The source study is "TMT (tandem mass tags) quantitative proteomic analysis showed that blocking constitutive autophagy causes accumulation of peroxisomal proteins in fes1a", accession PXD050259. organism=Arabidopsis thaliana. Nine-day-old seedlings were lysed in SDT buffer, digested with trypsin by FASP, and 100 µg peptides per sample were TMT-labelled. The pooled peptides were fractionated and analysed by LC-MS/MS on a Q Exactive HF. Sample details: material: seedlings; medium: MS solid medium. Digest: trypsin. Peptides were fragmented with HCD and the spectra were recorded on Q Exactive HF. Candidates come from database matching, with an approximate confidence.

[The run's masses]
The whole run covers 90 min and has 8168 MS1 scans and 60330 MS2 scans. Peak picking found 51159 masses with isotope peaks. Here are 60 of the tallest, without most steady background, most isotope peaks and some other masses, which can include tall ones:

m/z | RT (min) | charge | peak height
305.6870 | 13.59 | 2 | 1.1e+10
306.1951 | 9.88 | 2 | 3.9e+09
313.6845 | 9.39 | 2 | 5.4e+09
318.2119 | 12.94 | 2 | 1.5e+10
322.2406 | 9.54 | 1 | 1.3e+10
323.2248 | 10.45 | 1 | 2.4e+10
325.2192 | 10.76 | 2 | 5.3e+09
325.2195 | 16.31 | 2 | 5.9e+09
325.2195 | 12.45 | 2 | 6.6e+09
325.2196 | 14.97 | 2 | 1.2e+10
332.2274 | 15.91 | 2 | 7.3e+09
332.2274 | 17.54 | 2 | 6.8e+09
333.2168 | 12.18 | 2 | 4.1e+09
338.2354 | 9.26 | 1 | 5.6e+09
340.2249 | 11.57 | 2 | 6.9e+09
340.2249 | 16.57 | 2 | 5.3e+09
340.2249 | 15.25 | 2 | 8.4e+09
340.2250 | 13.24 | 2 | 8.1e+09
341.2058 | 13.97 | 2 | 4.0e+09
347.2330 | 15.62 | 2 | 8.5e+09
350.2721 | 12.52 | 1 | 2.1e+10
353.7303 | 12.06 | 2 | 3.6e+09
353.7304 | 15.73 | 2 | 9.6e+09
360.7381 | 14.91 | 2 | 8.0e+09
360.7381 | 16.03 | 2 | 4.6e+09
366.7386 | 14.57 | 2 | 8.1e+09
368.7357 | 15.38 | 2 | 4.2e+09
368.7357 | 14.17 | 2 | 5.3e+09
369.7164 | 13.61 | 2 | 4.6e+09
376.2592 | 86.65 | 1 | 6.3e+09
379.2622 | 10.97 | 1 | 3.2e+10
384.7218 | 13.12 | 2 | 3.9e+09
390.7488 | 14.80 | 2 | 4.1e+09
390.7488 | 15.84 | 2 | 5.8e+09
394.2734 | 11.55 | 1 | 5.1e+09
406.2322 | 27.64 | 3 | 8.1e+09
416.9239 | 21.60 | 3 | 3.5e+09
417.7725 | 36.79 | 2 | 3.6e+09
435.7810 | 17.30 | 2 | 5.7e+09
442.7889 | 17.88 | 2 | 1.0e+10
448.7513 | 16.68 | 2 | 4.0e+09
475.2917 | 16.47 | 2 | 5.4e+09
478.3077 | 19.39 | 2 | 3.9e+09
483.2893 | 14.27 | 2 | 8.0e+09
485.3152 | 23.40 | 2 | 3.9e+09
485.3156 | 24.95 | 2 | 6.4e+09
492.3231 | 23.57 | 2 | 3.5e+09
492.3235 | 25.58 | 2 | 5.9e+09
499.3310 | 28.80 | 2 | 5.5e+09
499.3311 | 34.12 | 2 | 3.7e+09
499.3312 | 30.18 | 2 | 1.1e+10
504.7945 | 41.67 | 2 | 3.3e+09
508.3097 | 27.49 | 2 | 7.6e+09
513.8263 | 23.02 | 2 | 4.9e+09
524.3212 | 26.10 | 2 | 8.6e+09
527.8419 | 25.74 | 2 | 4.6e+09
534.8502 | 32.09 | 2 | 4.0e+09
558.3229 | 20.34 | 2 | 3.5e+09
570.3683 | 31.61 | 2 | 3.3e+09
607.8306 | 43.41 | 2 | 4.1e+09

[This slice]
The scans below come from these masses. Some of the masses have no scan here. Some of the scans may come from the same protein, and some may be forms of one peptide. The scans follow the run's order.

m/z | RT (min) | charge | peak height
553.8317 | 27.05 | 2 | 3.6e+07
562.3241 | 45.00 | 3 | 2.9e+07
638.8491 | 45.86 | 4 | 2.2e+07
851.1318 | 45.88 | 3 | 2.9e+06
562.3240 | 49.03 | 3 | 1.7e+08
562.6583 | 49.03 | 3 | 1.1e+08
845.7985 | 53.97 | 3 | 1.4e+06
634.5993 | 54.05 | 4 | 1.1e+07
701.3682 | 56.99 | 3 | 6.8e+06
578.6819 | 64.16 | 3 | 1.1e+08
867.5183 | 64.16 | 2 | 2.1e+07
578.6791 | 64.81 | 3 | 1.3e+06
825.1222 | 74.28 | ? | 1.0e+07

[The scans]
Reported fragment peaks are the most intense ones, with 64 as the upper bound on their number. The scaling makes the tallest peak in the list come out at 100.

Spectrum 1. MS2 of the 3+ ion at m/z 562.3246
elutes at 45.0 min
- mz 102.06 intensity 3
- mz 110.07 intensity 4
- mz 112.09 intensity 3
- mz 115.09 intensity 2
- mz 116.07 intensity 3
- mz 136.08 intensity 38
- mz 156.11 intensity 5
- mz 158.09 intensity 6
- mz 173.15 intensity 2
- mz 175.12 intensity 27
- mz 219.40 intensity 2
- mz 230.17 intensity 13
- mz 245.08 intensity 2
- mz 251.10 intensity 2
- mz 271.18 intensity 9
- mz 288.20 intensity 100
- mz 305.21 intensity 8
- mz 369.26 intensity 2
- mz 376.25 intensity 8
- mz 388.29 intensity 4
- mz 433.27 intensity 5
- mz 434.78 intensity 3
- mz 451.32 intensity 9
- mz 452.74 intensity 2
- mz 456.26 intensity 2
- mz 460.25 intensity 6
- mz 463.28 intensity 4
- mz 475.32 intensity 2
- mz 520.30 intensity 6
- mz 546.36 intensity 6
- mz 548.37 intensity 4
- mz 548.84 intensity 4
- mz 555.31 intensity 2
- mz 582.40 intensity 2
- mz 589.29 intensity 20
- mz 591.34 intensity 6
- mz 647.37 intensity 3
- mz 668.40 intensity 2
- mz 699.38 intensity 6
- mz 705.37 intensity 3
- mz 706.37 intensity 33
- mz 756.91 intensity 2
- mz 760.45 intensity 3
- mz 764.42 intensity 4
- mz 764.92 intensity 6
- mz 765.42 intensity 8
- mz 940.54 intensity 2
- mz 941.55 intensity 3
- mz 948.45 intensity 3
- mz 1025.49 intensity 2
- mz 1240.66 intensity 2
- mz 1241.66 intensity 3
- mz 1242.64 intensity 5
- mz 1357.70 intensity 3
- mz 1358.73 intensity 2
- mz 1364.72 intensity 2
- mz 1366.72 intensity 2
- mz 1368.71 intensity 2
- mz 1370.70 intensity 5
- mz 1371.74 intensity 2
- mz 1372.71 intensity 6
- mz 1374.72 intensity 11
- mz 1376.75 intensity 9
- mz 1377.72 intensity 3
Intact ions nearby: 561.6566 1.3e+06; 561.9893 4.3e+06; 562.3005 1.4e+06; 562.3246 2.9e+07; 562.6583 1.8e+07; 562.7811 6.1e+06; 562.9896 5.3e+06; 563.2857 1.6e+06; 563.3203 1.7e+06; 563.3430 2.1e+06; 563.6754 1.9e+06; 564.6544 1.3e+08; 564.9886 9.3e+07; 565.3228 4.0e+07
Sequence: [TMTpro]-K[TMTpro]MIDEGDLR 99%
Protein: Geranylgeranyl diphosphate reductase, chloroplastic (CHLP, Q9CA67)
Fragment ions: 175.12 y1 | 288.20 y2 | 460.25 y4 | 589.29 y5 | 948.45 y8 | 369.26 b1²⁺ | 434.78 b2²⁺ | 548.84 b4²⁺ | 699.38 b7²⁺ | 158.09 y1-NH3 | 271.18 y2-NH3 | 245.08 internal DE | 102.06 immonium E | 112.09 immonium R-NH3 | 305.21 cleaved tag

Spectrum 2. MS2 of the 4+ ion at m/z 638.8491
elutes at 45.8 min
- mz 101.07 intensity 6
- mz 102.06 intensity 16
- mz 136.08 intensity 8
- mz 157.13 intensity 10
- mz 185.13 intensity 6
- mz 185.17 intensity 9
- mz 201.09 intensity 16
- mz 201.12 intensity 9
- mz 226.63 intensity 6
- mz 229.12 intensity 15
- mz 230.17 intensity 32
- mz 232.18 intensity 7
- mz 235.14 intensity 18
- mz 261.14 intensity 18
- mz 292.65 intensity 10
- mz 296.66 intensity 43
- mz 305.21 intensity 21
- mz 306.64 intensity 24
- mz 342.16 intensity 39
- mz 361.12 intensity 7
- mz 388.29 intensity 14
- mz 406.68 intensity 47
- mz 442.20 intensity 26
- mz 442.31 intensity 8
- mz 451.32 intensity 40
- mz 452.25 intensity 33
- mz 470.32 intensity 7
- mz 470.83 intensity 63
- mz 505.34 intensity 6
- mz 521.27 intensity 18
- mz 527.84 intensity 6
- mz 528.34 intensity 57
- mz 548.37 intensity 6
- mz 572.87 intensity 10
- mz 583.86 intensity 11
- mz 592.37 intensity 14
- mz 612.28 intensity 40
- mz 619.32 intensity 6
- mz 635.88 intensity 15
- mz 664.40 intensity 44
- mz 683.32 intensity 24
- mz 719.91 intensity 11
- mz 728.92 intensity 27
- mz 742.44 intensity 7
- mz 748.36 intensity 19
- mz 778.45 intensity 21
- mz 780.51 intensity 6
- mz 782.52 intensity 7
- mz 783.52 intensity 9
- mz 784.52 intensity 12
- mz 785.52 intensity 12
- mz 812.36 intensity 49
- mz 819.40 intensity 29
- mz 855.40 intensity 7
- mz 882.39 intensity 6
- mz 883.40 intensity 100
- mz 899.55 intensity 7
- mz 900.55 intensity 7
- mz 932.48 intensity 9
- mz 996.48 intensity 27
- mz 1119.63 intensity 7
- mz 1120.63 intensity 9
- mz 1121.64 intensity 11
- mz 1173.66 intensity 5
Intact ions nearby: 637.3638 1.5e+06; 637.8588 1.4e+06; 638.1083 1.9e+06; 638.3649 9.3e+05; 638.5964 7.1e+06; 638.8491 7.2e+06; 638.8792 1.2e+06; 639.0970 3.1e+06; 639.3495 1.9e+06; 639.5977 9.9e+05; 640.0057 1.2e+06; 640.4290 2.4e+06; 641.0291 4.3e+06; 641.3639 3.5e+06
Sequence: [TMTpro]-M[Oxidation]C[Carbamidomethyl]AEAIVEGSQN[Deamidated]GK[TMTpro]K[TMTpro] picked at isotope +1 90%
Protein: Geranylgeranyl diphosphate reductase, chloroplastic (CHLP, Q9CA67)
Fragment ions: 451.32 y1 | 442.31 y2²⁺ | 470.83 y3²⁺ | 528.34 y4²⁺ | 592.37 y5²⁺ | 635.88 y6²⁺ | 664.40 y7²⁺ | 728.92 y8²⁺ | 778.45 y9²⁺ | 452.25 b1 | 612.28 b2 | 683.32 b3 | 812.36 b4 | 883.40 b5 | 996.48 b6 | 583.86 y5-NH3²⁺ | 719.91 y8-H2O²⁺ | 619.32 b3-CH4SO | 748.36 b4-CH4SO | 819.40 b5-CH4SO | 932.48 b6-CH4SO | 855.40 a5 | 157.13 internal AI-CO | 185.13 internal AI | 201.09 internal AE | 201.12 internal VE-CO | 229.12 internal VE | 361.12 internal C[Carbamidomethyl]AE | 101.07 immonium Q | 102.06 immonium E | 305.21 cleaved tag

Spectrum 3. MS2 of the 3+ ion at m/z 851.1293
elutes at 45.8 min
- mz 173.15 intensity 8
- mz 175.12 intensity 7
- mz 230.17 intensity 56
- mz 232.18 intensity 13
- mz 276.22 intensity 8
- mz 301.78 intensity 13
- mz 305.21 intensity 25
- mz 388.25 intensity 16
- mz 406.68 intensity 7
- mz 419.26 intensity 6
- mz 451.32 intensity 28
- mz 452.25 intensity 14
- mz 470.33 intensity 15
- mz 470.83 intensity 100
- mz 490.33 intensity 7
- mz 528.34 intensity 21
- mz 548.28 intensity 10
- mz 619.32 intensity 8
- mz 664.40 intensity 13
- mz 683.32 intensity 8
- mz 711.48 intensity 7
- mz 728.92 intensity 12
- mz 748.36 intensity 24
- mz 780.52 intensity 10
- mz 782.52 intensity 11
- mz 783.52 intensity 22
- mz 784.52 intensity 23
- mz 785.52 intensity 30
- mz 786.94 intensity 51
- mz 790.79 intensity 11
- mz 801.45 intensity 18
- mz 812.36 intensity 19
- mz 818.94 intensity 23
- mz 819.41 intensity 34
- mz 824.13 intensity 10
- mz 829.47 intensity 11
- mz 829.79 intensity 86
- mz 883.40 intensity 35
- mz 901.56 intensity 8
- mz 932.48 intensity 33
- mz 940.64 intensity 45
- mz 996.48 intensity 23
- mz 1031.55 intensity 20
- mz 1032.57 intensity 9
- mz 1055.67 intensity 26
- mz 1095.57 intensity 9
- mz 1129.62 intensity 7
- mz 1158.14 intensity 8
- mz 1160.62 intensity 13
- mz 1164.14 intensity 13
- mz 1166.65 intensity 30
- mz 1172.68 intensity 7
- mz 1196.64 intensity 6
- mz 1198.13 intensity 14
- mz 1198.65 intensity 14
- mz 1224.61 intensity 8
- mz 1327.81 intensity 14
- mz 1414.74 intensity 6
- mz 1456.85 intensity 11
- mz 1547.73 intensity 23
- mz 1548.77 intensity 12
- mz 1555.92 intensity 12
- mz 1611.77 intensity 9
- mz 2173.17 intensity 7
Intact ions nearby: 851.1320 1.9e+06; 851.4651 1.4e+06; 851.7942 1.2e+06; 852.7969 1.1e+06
Sequence: [TMTpro]-M[Oxidation]C[Carbamidomethyl]AEAIVEGSQN[Deamidated]GK[TMTpro]K[TMTpro] 99%
Protein: Geranylgeranyl diphosphate reductase, chloroplastic (CHLP, Q9CA67)
Fragment ions: 451.32 y1 | 940.64 y3 | 470.83 y3²⁺ | 1055.67 y4 | 528.34 y4²⁺ | 664.40 y7²⁺ | 728.92 y8²⁺ | 452.25 b1 | 683.32 b3 | 812.36 b4 | 883.40 b5 | 996.48 b6 | 548.28 b2-CH4SO | 619.32 b3-CH4SO | 748.36 b4-CH4SO | 932.48 b6-CH4SO | 1031.55 b7-CH4SO | 1547.73 b12-CH4SO | 829.79 prec-CH4SO³⁺ | 305.21 cleaved tag

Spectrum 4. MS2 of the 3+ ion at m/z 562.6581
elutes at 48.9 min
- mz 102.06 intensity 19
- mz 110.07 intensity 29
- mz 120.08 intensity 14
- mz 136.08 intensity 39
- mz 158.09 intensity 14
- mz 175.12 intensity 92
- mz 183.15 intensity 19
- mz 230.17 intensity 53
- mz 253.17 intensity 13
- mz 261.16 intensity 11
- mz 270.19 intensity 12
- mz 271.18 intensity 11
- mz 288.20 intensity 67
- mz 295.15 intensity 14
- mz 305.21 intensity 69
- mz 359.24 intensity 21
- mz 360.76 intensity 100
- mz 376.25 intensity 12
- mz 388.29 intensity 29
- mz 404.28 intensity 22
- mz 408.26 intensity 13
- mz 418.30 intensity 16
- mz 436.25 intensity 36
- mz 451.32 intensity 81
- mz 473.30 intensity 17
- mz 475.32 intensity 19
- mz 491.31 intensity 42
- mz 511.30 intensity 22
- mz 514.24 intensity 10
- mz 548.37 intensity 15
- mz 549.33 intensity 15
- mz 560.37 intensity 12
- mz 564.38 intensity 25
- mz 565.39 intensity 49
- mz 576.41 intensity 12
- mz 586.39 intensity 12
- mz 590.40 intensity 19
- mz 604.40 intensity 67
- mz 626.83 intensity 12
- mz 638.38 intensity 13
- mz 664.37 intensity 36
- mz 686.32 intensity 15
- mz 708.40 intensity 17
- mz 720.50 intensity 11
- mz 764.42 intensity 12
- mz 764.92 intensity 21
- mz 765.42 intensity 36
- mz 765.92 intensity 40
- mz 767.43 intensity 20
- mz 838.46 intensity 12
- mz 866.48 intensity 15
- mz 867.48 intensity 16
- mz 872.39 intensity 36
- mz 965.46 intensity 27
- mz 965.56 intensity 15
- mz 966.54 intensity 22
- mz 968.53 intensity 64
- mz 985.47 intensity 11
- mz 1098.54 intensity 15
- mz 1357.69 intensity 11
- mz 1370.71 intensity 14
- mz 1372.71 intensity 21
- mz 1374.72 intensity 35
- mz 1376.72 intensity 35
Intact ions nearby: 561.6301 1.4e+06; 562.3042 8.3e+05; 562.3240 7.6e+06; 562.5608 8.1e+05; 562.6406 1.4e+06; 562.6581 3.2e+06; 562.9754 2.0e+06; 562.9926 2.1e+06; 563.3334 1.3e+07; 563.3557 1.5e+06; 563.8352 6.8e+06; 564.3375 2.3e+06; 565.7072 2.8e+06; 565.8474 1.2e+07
Sequence: [TMTpro]-MIDEGDLRK[TMTpro] picked at isotope +1 95%
Protein: Geranylgeranyl diphosphate reductase, chloroplastic (CHLP, Q9CA67)
Fragment ions: 451.32 y1 | 720.50 y3 | 360.76 y3²⁺ | 511.30 y6²⁺ | 436.25 b1 | 549.33 b2 | 664.37 b3 | 965.46 b6 | 590.40 y2-NH3 | 408.26 a1 | 102.06 immonium E | 305.21 cleaved tag

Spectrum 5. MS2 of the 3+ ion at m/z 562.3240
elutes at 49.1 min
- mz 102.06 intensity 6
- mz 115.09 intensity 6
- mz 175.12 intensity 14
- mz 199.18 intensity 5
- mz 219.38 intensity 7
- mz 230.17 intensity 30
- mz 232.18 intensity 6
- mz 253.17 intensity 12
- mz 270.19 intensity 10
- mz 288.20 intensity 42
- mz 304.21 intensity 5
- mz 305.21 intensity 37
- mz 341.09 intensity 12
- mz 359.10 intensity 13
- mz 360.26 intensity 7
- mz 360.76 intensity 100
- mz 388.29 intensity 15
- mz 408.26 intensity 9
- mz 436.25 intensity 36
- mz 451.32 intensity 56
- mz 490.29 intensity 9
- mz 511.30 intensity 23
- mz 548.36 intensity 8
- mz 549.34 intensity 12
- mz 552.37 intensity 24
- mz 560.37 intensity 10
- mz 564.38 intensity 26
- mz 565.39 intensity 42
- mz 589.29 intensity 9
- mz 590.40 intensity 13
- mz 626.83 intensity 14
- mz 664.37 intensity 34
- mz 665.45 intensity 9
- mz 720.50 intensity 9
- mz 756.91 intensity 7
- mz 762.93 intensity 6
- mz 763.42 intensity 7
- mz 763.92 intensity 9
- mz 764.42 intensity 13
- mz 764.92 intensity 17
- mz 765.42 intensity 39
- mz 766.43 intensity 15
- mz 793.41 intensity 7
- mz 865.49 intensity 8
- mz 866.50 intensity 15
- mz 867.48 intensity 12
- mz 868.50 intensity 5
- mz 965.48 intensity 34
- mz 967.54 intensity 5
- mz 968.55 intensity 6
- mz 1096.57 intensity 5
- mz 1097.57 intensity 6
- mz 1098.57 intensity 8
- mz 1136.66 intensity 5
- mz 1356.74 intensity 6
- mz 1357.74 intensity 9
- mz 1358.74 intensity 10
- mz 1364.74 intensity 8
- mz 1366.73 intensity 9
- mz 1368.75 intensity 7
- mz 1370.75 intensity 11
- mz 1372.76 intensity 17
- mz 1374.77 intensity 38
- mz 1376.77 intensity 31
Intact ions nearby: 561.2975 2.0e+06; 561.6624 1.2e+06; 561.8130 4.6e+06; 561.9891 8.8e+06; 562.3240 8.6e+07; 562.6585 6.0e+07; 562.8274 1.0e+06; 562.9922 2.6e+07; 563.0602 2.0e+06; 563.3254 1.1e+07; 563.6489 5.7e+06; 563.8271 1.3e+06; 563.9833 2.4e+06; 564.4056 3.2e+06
Sequence: [TMTpro]-MIDEGDLRK[TMTpro] 99%
Protein: Geranylgeranyl diphosphate reductase, chloroplastic (CHLP, Q9CA67)
Fragment ions: 451.32 y1 | 304.21 y2²⁺ | 720.50 y3 | 360.76 y3²⁺ | 511.30 y6²⁺ | 436.25 b1 | 549.34 b2 | 664.37 b3 | 793.41 b4 | 590.40 y2-NH3 | 408.26 a1 | 102.06 immonium E | 305.21 cleaved tag

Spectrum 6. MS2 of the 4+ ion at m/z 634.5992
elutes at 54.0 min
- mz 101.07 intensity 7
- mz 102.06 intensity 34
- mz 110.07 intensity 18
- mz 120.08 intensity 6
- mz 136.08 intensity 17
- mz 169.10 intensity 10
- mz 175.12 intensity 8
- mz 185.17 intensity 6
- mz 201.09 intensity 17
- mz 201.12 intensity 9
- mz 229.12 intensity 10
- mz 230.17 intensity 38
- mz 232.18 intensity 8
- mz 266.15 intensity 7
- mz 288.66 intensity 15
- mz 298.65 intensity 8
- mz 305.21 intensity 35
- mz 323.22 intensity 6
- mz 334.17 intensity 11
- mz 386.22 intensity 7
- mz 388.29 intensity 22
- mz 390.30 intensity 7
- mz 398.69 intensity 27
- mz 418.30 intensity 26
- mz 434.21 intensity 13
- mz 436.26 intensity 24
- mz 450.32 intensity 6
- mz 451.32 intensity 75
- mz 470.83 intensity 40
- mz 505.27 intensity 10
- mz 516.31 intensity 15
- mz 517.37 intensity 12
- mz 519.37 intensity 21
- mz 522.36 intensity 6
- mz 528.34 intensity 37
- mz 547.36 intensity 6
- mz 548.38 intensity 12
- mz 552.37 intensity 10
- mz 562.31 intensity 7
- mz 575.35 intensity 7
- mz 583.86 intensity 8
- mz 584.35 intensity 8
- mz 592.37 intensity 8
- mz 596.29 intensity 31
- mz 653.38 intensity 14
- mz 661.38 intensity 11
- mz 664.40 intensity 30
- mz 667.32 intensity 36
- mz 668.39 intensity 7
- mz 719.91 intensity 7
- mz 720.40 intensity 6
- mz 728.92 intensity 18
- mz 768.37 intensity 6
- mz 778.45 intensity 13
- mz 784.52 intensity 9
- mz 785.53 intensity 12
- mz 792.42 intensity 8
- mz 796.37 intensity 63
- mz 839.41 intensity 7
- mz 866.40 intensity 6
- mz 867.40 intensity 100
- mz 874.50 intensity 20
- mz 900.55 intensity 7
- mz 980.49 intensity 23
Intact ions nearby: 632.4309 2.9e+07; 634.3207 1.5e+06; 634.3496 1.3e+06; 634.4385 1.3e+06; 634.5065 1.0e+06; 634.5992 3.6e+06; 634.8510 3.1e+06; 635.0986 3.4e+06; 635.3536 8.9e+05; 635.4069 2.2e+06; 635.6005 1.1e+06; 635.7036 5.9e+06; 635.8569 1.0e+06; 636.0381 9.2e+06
Relative to scan 3, the neutral mass is about 16.00 Da lighter. Shared peaks include scan 3's y1, y3²⁺, y4²⁺, y7²⁺ and y8²⁺. Shifted by that mass: scan 3's b1 to 436.26, b3 to 667.32, b4 to 796.37, b5 to 867.40, b6 to 980.49.
Sequence: [TMTpro]-MC[Carbamidomethyl]AEAIVEGSQN[Deamidated]GK[TMTpro]K[TMTpro] 98%
Protein: Geranylgeranyl diphosphate reductase, chloroplastic (CHLP, Q9CA67)
Fragment ions: 451.32 y1 | 470.83 y3²⁺ | 528.34 y4²⁺ | 592.37 y5²⁺ | 664.40 y7²⁺ | 728.92 y8²⁺ | 778.45 y9²⁺ | 436.26 b1 | 596.29 b2 | 667.32 b3 | 796.37 b4 | 867.40 b5 | 980.49 b6 | 583.86 y5-NH3²⁺ | 719.91 y8-H2O²⁺ | 768.37 a4 | 839.41 a5 | 201.09 internal AE | 201.12 internal VE-CO | 229.12 internal VE | 101.07 immonium Q | 102.06 immonium E | 305.21 cleaved tag

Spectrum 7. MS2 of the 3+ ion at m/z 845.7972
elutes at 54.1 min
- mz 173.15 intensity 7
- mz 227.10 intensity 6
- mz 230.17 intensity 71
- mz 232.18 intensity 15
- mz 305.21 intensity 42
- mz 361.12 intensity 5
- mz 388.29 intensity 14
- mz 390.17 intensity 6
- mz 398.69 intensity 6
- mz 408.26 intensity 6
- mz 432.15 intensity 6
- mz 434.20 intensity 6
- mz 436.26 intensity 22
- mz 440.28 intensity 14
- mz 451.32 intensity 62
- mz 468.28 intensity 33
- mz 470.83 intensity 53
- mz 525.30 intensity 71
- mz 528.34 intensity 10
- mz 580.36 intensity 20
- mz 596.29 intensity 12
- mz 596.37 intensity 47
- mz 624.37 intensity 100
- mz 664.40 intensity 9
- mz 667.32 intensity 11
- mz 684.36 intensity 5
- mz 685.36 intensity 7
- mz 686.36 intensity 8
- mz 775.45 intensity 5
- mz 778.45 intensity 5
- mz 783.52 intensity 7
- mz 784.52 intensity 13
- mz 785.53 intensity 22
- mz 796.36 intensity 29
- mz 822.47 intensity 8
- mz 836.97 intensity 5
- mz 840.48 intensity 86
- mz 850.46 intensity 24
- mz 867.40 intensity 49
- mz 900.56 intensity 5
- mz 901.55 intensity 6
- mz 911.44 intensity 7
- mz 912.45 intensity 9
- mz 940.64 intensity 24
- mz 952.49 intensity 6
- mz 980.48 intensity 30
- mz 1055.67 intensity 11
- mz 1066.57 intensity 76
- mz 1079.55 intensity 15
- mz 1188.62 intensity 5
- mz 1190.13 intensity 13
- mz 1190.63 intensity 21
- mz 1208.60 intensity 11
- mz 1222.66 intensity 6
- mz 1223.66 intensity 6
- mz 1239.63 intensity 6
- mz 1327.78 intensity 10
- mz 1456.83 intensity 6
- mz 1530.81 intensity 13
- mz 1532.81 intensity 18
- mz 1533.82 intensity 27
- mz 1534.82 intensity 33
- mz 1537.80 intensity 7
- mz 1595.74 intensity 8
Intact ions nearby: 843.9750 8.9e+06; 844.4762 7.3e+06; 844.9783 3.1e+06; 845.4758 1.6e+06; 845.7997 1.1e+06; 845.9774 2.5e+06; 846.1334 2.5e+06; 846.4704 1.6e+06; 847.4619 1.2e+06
The same neutral mass as scan 6, at another charge and at about the same time. The peaks in common include scan 6's b4, b5, b6, y1, y3²⁺, y4²⁺, y7²⁺ and y9²⁺.
Sequence: [TMTpro]-MC[Carbamidomethyl]AEAIVEGSQN[Deamidated]GK[TMTpro]K[TMTpro] 99%
Protein: Geranylgeranyl diphosphate reductase, chloroplastic (CHLP, Q9CA67)
Fragment ions: 451.32 y1 | 940.64 y3 | 470.83 y3²⁺ | 1055.67 y4 | 528.34 y4²⁺ | 1327.78 y7 | 664.40 y7²⁺ | 1456.83 y8 | 778.45 y9²⁺ | 436.26 b1 | 596.29 b2 | 667.32 b3 | 796.36 b4 | 867.40 b5 | 980.48 b6 | 1079.55 b7 | 1208.60 b8 | 1595.74 b12 | 408.26 a1 | 952.49 a6 | 361.12 internal C[Carbamidomethyl]AE | 432.15 internal C[Carbamidomethyl]AEA | 305.21 cleaved tag

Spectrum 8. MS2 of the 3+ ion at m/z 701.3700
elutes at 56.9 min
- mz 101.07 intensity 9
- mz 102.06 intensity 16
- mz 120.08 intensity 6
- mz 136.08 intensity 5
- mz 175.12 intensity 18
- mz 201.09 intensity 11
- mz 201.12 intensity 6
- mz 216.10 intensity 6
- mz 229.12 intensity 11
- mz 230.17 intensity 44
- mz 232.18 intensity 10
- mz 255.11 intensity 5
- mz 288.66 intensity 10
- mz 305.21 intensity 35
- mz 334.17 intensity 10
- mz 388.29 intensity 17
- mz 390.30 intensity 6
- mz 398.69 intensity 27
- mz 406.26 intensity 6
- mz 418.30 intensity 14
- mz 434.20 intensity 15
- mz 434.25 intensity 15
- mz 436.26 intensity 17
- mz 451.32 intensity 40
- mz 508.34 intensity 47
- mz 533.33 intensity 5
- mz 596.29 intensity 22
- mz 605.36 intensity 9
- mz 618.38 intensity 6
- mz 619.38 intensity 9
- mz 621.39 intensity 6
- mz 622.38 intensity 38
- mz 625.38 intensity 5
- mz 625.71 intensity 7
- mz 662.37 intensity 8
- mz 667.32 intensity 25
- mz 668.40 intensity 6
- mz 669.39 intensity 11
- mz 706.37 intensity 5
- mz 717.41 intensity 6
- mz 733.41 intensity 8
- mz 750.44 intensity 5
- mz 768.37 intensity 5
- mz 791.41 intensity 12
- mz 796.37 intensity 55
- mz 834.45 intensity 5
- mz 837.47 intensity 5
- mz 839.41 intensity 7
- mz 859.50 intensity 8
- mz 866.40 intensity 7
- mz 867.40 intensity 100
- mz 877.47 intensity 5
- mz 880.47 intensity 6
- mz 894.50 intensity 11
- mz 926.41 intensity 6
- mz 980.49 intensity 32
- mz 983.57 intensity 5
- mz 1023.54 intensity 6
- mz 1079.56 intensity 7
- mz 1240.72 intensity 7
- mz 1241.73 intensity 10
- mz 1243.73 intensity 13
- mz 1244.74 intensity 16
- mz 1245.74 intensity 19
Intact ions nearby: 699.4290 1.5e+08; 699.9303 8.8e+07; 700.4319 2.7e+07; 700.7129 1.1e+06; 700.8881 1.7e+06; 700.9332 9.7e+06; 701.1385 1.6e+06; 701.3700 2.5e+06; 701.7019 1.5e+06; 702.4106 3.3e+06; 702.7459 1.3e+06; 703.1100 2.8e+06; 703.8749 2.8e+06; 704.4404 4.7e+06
Compared with scan 6, the neutral mass is about 433.28 Da lighter. The peaks in common include that scan's b1, b2, b3, b4, b5, b6 and y1.
Sequence: [TMTpro]-MC[Carbamidomethyl]AEAIVEGSQNGK[TMTpro] 99%
Protein: Geranylgeranyl diphosphate reductase, chloroplastic (CHLP, Q9CA67)
Fragment ions: 451.32 y1 | 508.34 y2 | 622.38 y3 | 750.44 y4 | 837.47 y5 | 894.50 y6 | 1023.54 y7 | 436.26 b1 | 596.29 b2 | 667.32 b3 | 796.37 b4 | 867.40 b5 | 980.49 b6 | 1079.56 b7 | 605.36 y3-NH3 | 877.47 y6-NH3 | 768.37 a4 | 839.41 a5 | 201.09 internal AE | 201.12 internal VE-CO | 216.10 internal SQ | 229.12 internal VE | 101.07 immonium Q | 102.06 immonium E | 305.21 cleaved tag

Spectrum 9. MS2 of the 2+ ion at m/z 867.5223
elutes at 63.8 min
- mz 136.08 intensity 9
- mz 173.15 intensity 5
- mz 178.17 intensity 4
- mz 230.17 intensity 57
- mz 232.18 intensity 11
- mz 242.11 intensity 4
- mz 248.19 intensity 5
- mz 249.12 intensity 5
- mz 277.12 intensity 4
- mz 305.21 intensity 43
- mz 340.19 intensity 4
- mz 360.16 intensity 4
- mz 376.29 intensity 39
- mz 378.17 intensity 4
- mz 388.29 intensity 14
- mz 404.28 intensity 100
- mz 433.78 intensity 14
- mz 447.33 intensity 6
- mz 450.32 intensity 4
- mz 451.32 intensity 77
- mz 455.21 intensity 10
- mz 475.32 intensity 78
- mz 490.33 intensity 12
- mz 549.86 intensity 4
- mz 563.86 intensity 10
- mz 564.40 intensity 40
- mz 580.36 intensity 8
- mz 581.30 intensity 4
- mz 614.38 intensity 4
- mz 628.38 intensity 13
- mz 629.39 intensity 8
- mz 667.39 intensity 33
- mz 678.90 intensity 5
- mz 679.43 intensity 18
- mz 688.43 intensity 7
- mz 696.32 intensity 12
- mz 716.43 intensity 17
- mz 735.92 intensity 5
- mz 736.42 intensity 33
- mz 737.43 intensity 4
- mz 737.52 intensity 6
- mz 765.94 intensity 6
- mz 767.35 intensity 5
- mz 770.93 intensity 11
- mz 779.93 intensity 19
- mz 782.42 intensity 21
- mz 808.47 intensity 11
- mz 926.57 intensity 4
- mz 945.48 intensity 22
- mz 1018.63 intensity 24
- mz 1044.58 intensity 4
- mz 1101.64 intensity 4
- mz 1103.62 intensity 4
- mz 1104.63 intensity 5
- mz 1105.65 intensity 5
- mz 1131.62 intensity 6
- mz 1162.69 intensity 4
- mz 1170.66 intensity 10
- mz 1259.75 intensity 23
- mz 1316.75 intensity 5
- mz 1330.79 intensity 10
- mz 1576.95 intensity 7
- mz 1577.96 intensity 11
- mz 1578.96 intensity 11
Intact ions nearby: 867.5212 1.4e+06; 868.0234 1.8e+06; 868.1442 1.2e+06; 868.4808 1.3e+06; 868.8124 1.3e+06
Sequence: [TMTpro]-VAPGSPLEDIK[TMTpro] 99%
Protein: Geranylgeranyl diphosphate reductase, chloroplastic (CHLP, Q9CA67)
Fragment ions: 451.32 y1 | 564.40 y2 | 679.43 y3 | 808.47 y4 | 1105.65 y7 | 404.28 b1 | 475.32 b2 | 629.39 b4 | 716.43 b5 | 926.57 b7 | 376.29 a1 | 447.33 a2 | 688.43 a5 | 242.11 internal PGS | 340.19 internal PLE | 455.21 internal PLED | 581.30 internal PGSPLE | 305.21 cleaved tag

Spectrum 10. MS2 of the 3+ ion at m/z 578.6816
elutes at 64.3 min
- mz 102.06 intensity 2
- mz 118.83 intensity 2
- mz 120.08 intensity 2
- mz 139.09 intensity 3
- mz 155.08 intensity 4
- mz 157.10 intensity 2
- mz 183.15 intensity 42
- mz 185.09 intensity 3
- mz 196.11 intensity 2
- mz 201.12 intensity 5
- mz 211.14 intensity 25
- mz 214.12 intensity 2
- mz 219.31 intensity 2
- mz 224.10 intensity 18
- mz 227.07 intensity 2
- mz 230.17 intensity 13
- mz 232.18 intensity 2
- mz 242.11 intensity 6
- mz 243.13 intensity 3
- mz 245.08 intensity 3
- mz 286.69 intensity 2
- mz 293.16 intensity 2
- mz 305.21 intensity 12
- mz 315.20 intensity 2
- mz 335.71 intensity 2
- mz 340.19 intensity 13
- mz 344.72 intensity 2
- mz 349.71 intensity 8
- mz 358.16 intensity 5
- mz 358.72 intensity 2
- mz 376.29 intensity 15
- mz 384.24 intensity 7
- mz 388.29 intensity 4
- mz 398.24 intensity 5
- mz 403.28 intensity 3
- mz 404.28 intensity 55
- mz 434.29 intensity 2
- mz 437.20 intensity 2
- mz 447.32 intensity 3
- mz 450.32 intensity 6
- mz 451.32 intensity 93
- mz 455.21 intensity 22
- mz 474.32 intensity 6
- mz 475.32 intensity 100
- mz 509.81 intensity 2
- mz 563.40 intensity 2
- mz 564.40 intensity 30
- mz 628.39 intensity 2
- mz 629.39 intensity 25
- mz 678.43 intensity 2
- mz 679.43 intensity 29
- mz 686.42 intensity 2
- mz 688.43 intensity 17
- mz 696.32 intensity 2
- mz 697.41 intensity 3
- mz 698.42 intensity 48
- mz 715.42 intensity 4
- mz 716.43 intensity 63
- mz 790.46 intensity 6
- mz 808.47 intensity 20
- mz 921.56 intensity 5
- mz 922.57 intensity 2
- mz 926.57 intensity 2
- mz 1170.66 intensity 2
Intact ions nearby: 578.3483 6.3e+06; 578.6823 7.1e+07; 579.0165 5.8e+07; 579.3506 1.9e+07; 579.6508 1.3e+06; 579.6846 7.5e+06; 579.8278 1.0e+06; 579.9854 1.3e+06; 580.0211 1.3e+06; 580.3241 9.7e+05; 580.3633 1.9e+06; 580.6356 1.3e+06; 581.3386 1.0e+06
The same neutral mass as scan 9, in a different charge state and at about the same time. The peaks in common include that scan's b1, b2, b4, b5, y1, y2, y3 and y4.
Sequence: [TMTpro]-VAPGSPLEDIK[TMTpro] 99%
Protein: Geranylgeranyl diphosphate reductase, chloroplastic (CHLP, Q9CA67)
Fragment ions: 451.32 y1 | 564.40 y2 | 679.43 y3 | 808.47 y4 | 921.56 y5 | 509.81 y6²⁺ | 404.28 b1 | 475.32 b2 | 629.39 b4 | 716.43 b5 | 434.29 y1-NH3 | 790.46 y4-H2O | 698.42 b5-H2O | 376.29 a1 | 447.32 a2 | 688.43 a5 | 155.08 internal PG | 157.10 internal SP-CO | 183.15 internal PL-CO | 185.09 internal SP | 211.14 internal PL | 224.10 internal PGS-H2O | 227.07 internal ED-H2O | 242.11 internal PGS | 243.13 internal LE | 245.08 internal ED | 340.19 internal PLE | 358.16 internal LED | 455.21 internal PLED | 102.06 immonium E | 305.21 cleaved tag

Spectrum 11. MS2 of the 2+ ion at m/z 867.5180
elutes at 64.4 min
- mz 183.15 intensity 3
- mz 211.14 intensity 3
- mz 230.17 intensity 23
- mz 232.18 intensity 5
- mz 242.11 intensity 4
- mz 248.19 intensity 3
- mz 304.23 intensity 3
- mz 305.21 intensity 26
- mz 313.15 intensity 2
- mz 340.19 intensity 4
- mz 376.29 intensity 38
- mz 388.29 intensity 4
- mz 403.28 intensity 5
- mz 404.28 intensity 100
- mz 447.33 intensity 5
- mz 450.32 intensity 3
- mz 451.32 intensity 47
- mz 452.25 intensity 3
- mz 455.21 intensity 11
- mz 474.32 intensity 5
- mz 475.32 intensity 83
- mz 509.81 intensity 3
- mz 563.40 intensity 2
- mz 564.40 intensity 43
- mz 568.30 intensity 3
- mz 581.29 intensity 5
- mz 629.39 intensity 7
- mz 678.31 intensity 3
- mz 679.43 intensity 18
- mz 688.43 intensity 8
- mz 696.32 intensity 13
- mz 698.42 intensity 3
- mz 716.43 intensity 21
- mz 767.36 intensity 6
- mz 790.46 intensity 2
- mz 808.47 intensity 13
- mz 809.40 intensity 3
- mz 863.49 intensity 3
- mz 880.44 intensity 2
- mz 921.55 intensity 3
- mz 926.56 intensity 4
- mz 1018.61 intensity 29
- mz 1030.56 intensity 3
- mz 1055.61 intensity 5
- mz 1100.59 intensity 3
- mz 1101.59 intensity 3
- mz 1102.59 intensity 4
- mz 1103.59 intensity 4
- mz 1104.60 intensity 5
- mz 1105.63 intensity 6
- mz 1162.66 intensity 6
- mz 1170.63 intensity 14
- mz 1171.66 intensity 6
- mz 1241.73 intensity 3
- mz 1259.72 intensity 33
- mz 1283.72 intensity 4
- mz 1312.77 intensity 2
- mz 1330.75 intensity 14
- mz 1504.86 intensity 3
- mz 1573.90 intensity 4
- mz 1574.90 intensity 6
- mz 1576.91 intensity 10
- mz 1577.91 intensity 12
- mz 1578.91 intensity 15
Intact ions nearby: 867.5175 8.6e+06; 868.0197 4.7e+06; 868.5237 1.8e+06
The same neutral mass as scan 10, in a different charge state and at about the same time. The peaks in common include that scan's b4, b5, y1, y2, y3, y4, y5 and y6²⁺.
Sequence: [TMTpro]-VAPGSPLEDIK[TMTpro] 99%
Protein: Geranylgeranyl diphosphate reductase, chloroplastic (CHLP, Q9CA67)
Fragment ions: 451.32 y1 | 564.40 y2 | 679.43 y3 | 808.47 y4 | 921.55 y5 | 1018.61 y6 | 509.81 y6²⁺ | 1105.63 y7 | 1162.66 y8 | 1259.72 y9 | 1330.75 y10 | 404.28 b1 | 475.32 b2 | 629.39 b4 | 716.43 b5 | 926.56 b7 | 1055.61 b8 | 1170.63 b9 | 1283.72 b10 | 790.46 y4-H2O | 698.42 b5-H2O | 376.29 a1 | 447.33 a2 | 688.43 a5 | 183.15 internal PL-CO | 211.14 internal PL | 242.11 internal PGS | 313.15 internal APGS | 340.19 internal PLE | 452.25 internal PGSPL | 455.21 internal PLED | 568.30 internal PLEDI | 581.29 internal PGSPLE | 305.21 cleaved tag

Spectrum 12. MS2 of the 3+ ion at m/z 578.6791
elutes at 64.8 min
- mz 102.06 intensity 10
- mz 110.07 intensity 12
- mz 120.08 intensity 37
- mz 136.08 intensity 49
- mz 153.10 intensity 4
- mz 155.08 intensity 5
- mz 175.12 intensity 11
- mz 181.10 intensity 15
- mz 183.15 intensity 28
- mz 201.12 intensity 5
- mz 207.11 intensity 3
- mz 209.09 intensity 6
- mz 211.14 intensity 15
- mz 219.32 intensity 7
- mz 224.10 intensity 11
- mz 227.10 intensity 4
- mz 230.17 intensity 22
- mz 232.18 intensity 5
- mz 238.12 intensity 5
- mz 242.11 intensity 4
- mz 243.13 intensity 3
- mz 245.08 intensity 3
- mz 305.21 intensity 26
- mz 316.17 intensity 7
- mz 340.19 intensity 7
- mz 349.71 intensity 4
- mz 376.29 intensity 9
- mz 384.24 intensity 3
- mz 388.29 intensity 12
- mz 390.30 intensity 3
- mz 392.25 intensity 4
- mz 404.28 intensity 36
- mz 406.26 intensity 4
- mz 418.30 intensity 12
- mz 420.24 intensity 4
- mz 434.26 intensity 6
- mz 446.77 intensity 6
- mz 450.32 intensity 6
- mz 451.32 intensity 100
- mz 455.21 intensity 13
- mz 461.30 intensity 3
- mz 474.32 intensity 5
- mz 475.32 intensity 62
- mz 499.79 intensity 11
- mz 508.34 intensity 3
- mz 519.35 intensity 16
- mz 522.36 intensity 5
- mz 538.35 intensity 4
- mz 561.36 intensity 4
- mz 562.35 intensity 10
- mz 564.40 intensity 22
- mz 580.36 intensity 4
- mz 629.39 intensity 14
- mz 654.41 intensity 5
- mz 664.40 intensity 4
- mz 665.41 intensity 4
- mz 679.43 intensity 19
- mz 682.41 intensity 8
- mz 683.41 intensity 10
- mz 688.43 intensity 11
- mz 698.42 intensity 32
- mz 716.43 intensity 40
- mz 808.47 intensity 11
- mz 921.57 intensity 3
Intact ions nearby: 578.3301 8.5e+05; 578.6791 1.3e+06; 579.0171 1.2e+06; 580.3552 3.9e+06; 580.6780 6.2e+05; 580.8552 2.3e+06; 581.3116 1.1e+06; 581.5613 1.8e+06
The same neutral mass as scan 11, at another charge and at about the same time. Recurring here: scan 11's b2, b4, b5, y1, y2, y3, y4 and y5.
Sequence: [TMTpro]-VAPGSPLEDIK[TMTpro] 99%
Protein: Geranylgeranyl diphosphate reductase, chloroplastic (CHLP, Q9CA67)
Fragment ions: 451.32 y1 | 564.40 y2 | 679.43 y3 | 808.47 y4 | 921.57 y5 | 404.28 b1 | 475.32 b2 | 629.39 b4 | 716.43 b5 | 698.42 b5-H2O | 376.29 a1 | 688.43 a5 | 155.08 internal PG | 183.15 internal PL-CO | 211.14 internal PL | 224.10 internal PGS-H2O | 242.11 internal PGS | 243.13 internal LE | 245.08 internal ED | 340.19 internal PLE | 455.21 internal PLED | 102.06 immonium E | 305.21 cleaved tag

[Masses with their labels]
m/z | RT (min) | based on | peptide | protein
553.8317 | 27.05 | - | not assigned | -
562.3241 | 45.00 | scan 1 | [TMTpro]-K[TMTpro]MIDEGDLR | CHLP
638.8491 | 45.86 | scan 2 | [TMTpro]-M[Oxidation]C[Carbamidomethyl]AEAIVEGSQN[Deamidated]GK[TMTpro]K[TMTpro] picked at isotope +1 | CHLP
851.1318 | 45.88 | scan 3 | [TMTpro]-M[Oxidation]C[Carbamidomethyl]AEAIVEGSQN[Deamidated]GK[TMTpro]K[TMTpro] | CHLP
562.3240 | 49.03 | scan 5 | [TMTpro]-MIDEGDLRK[TMTpro] | CHLP
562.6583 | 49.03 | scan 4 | [TMTpro]-MIDEGDLRK[TMTpro] picked at isotope +1 | CHLP
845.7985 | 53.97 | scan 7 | [TMTpro]-MC[Carbamidomethyl]AEAIVEGSQN[Deamidated]GK[TMTpro]K[TMTpro] | CHLP
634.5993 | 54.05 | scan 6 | [TMTpro]-MC[Carbamidomethyl]AEAIVEGSQN[Deamidated]GK[TMTpro]K[TMTpro] | CHLP
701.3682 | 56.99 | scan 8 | [TMTpro]-MC[Carbamidomethyl]AEAIVEGSQNGK[TMTpro] | CHLP
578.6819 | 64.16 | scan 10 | [TMTpro]-VAPGSPLEDIK[TMTpro] | CHLP
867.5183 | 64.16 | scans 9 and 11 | [TMTpro]-VAPGSPLEDIK[TMTpro] | CHLP
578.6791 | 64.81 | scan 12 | [TMTpro]-VAPGSPLEDIK[TMTpro] | CHLP
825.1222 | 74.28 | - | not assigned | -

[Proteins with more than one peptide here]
- Scans 1, 2, 3, 4, 5, 6, 7, 8, 9, 10, 11 and 12: 5 peptides of Geranylgeranyl diphosphate reductase, chloroplastic (CHLP, Q9CA67). These scans cover residues 355-378 and 433-443 of its 467 residues.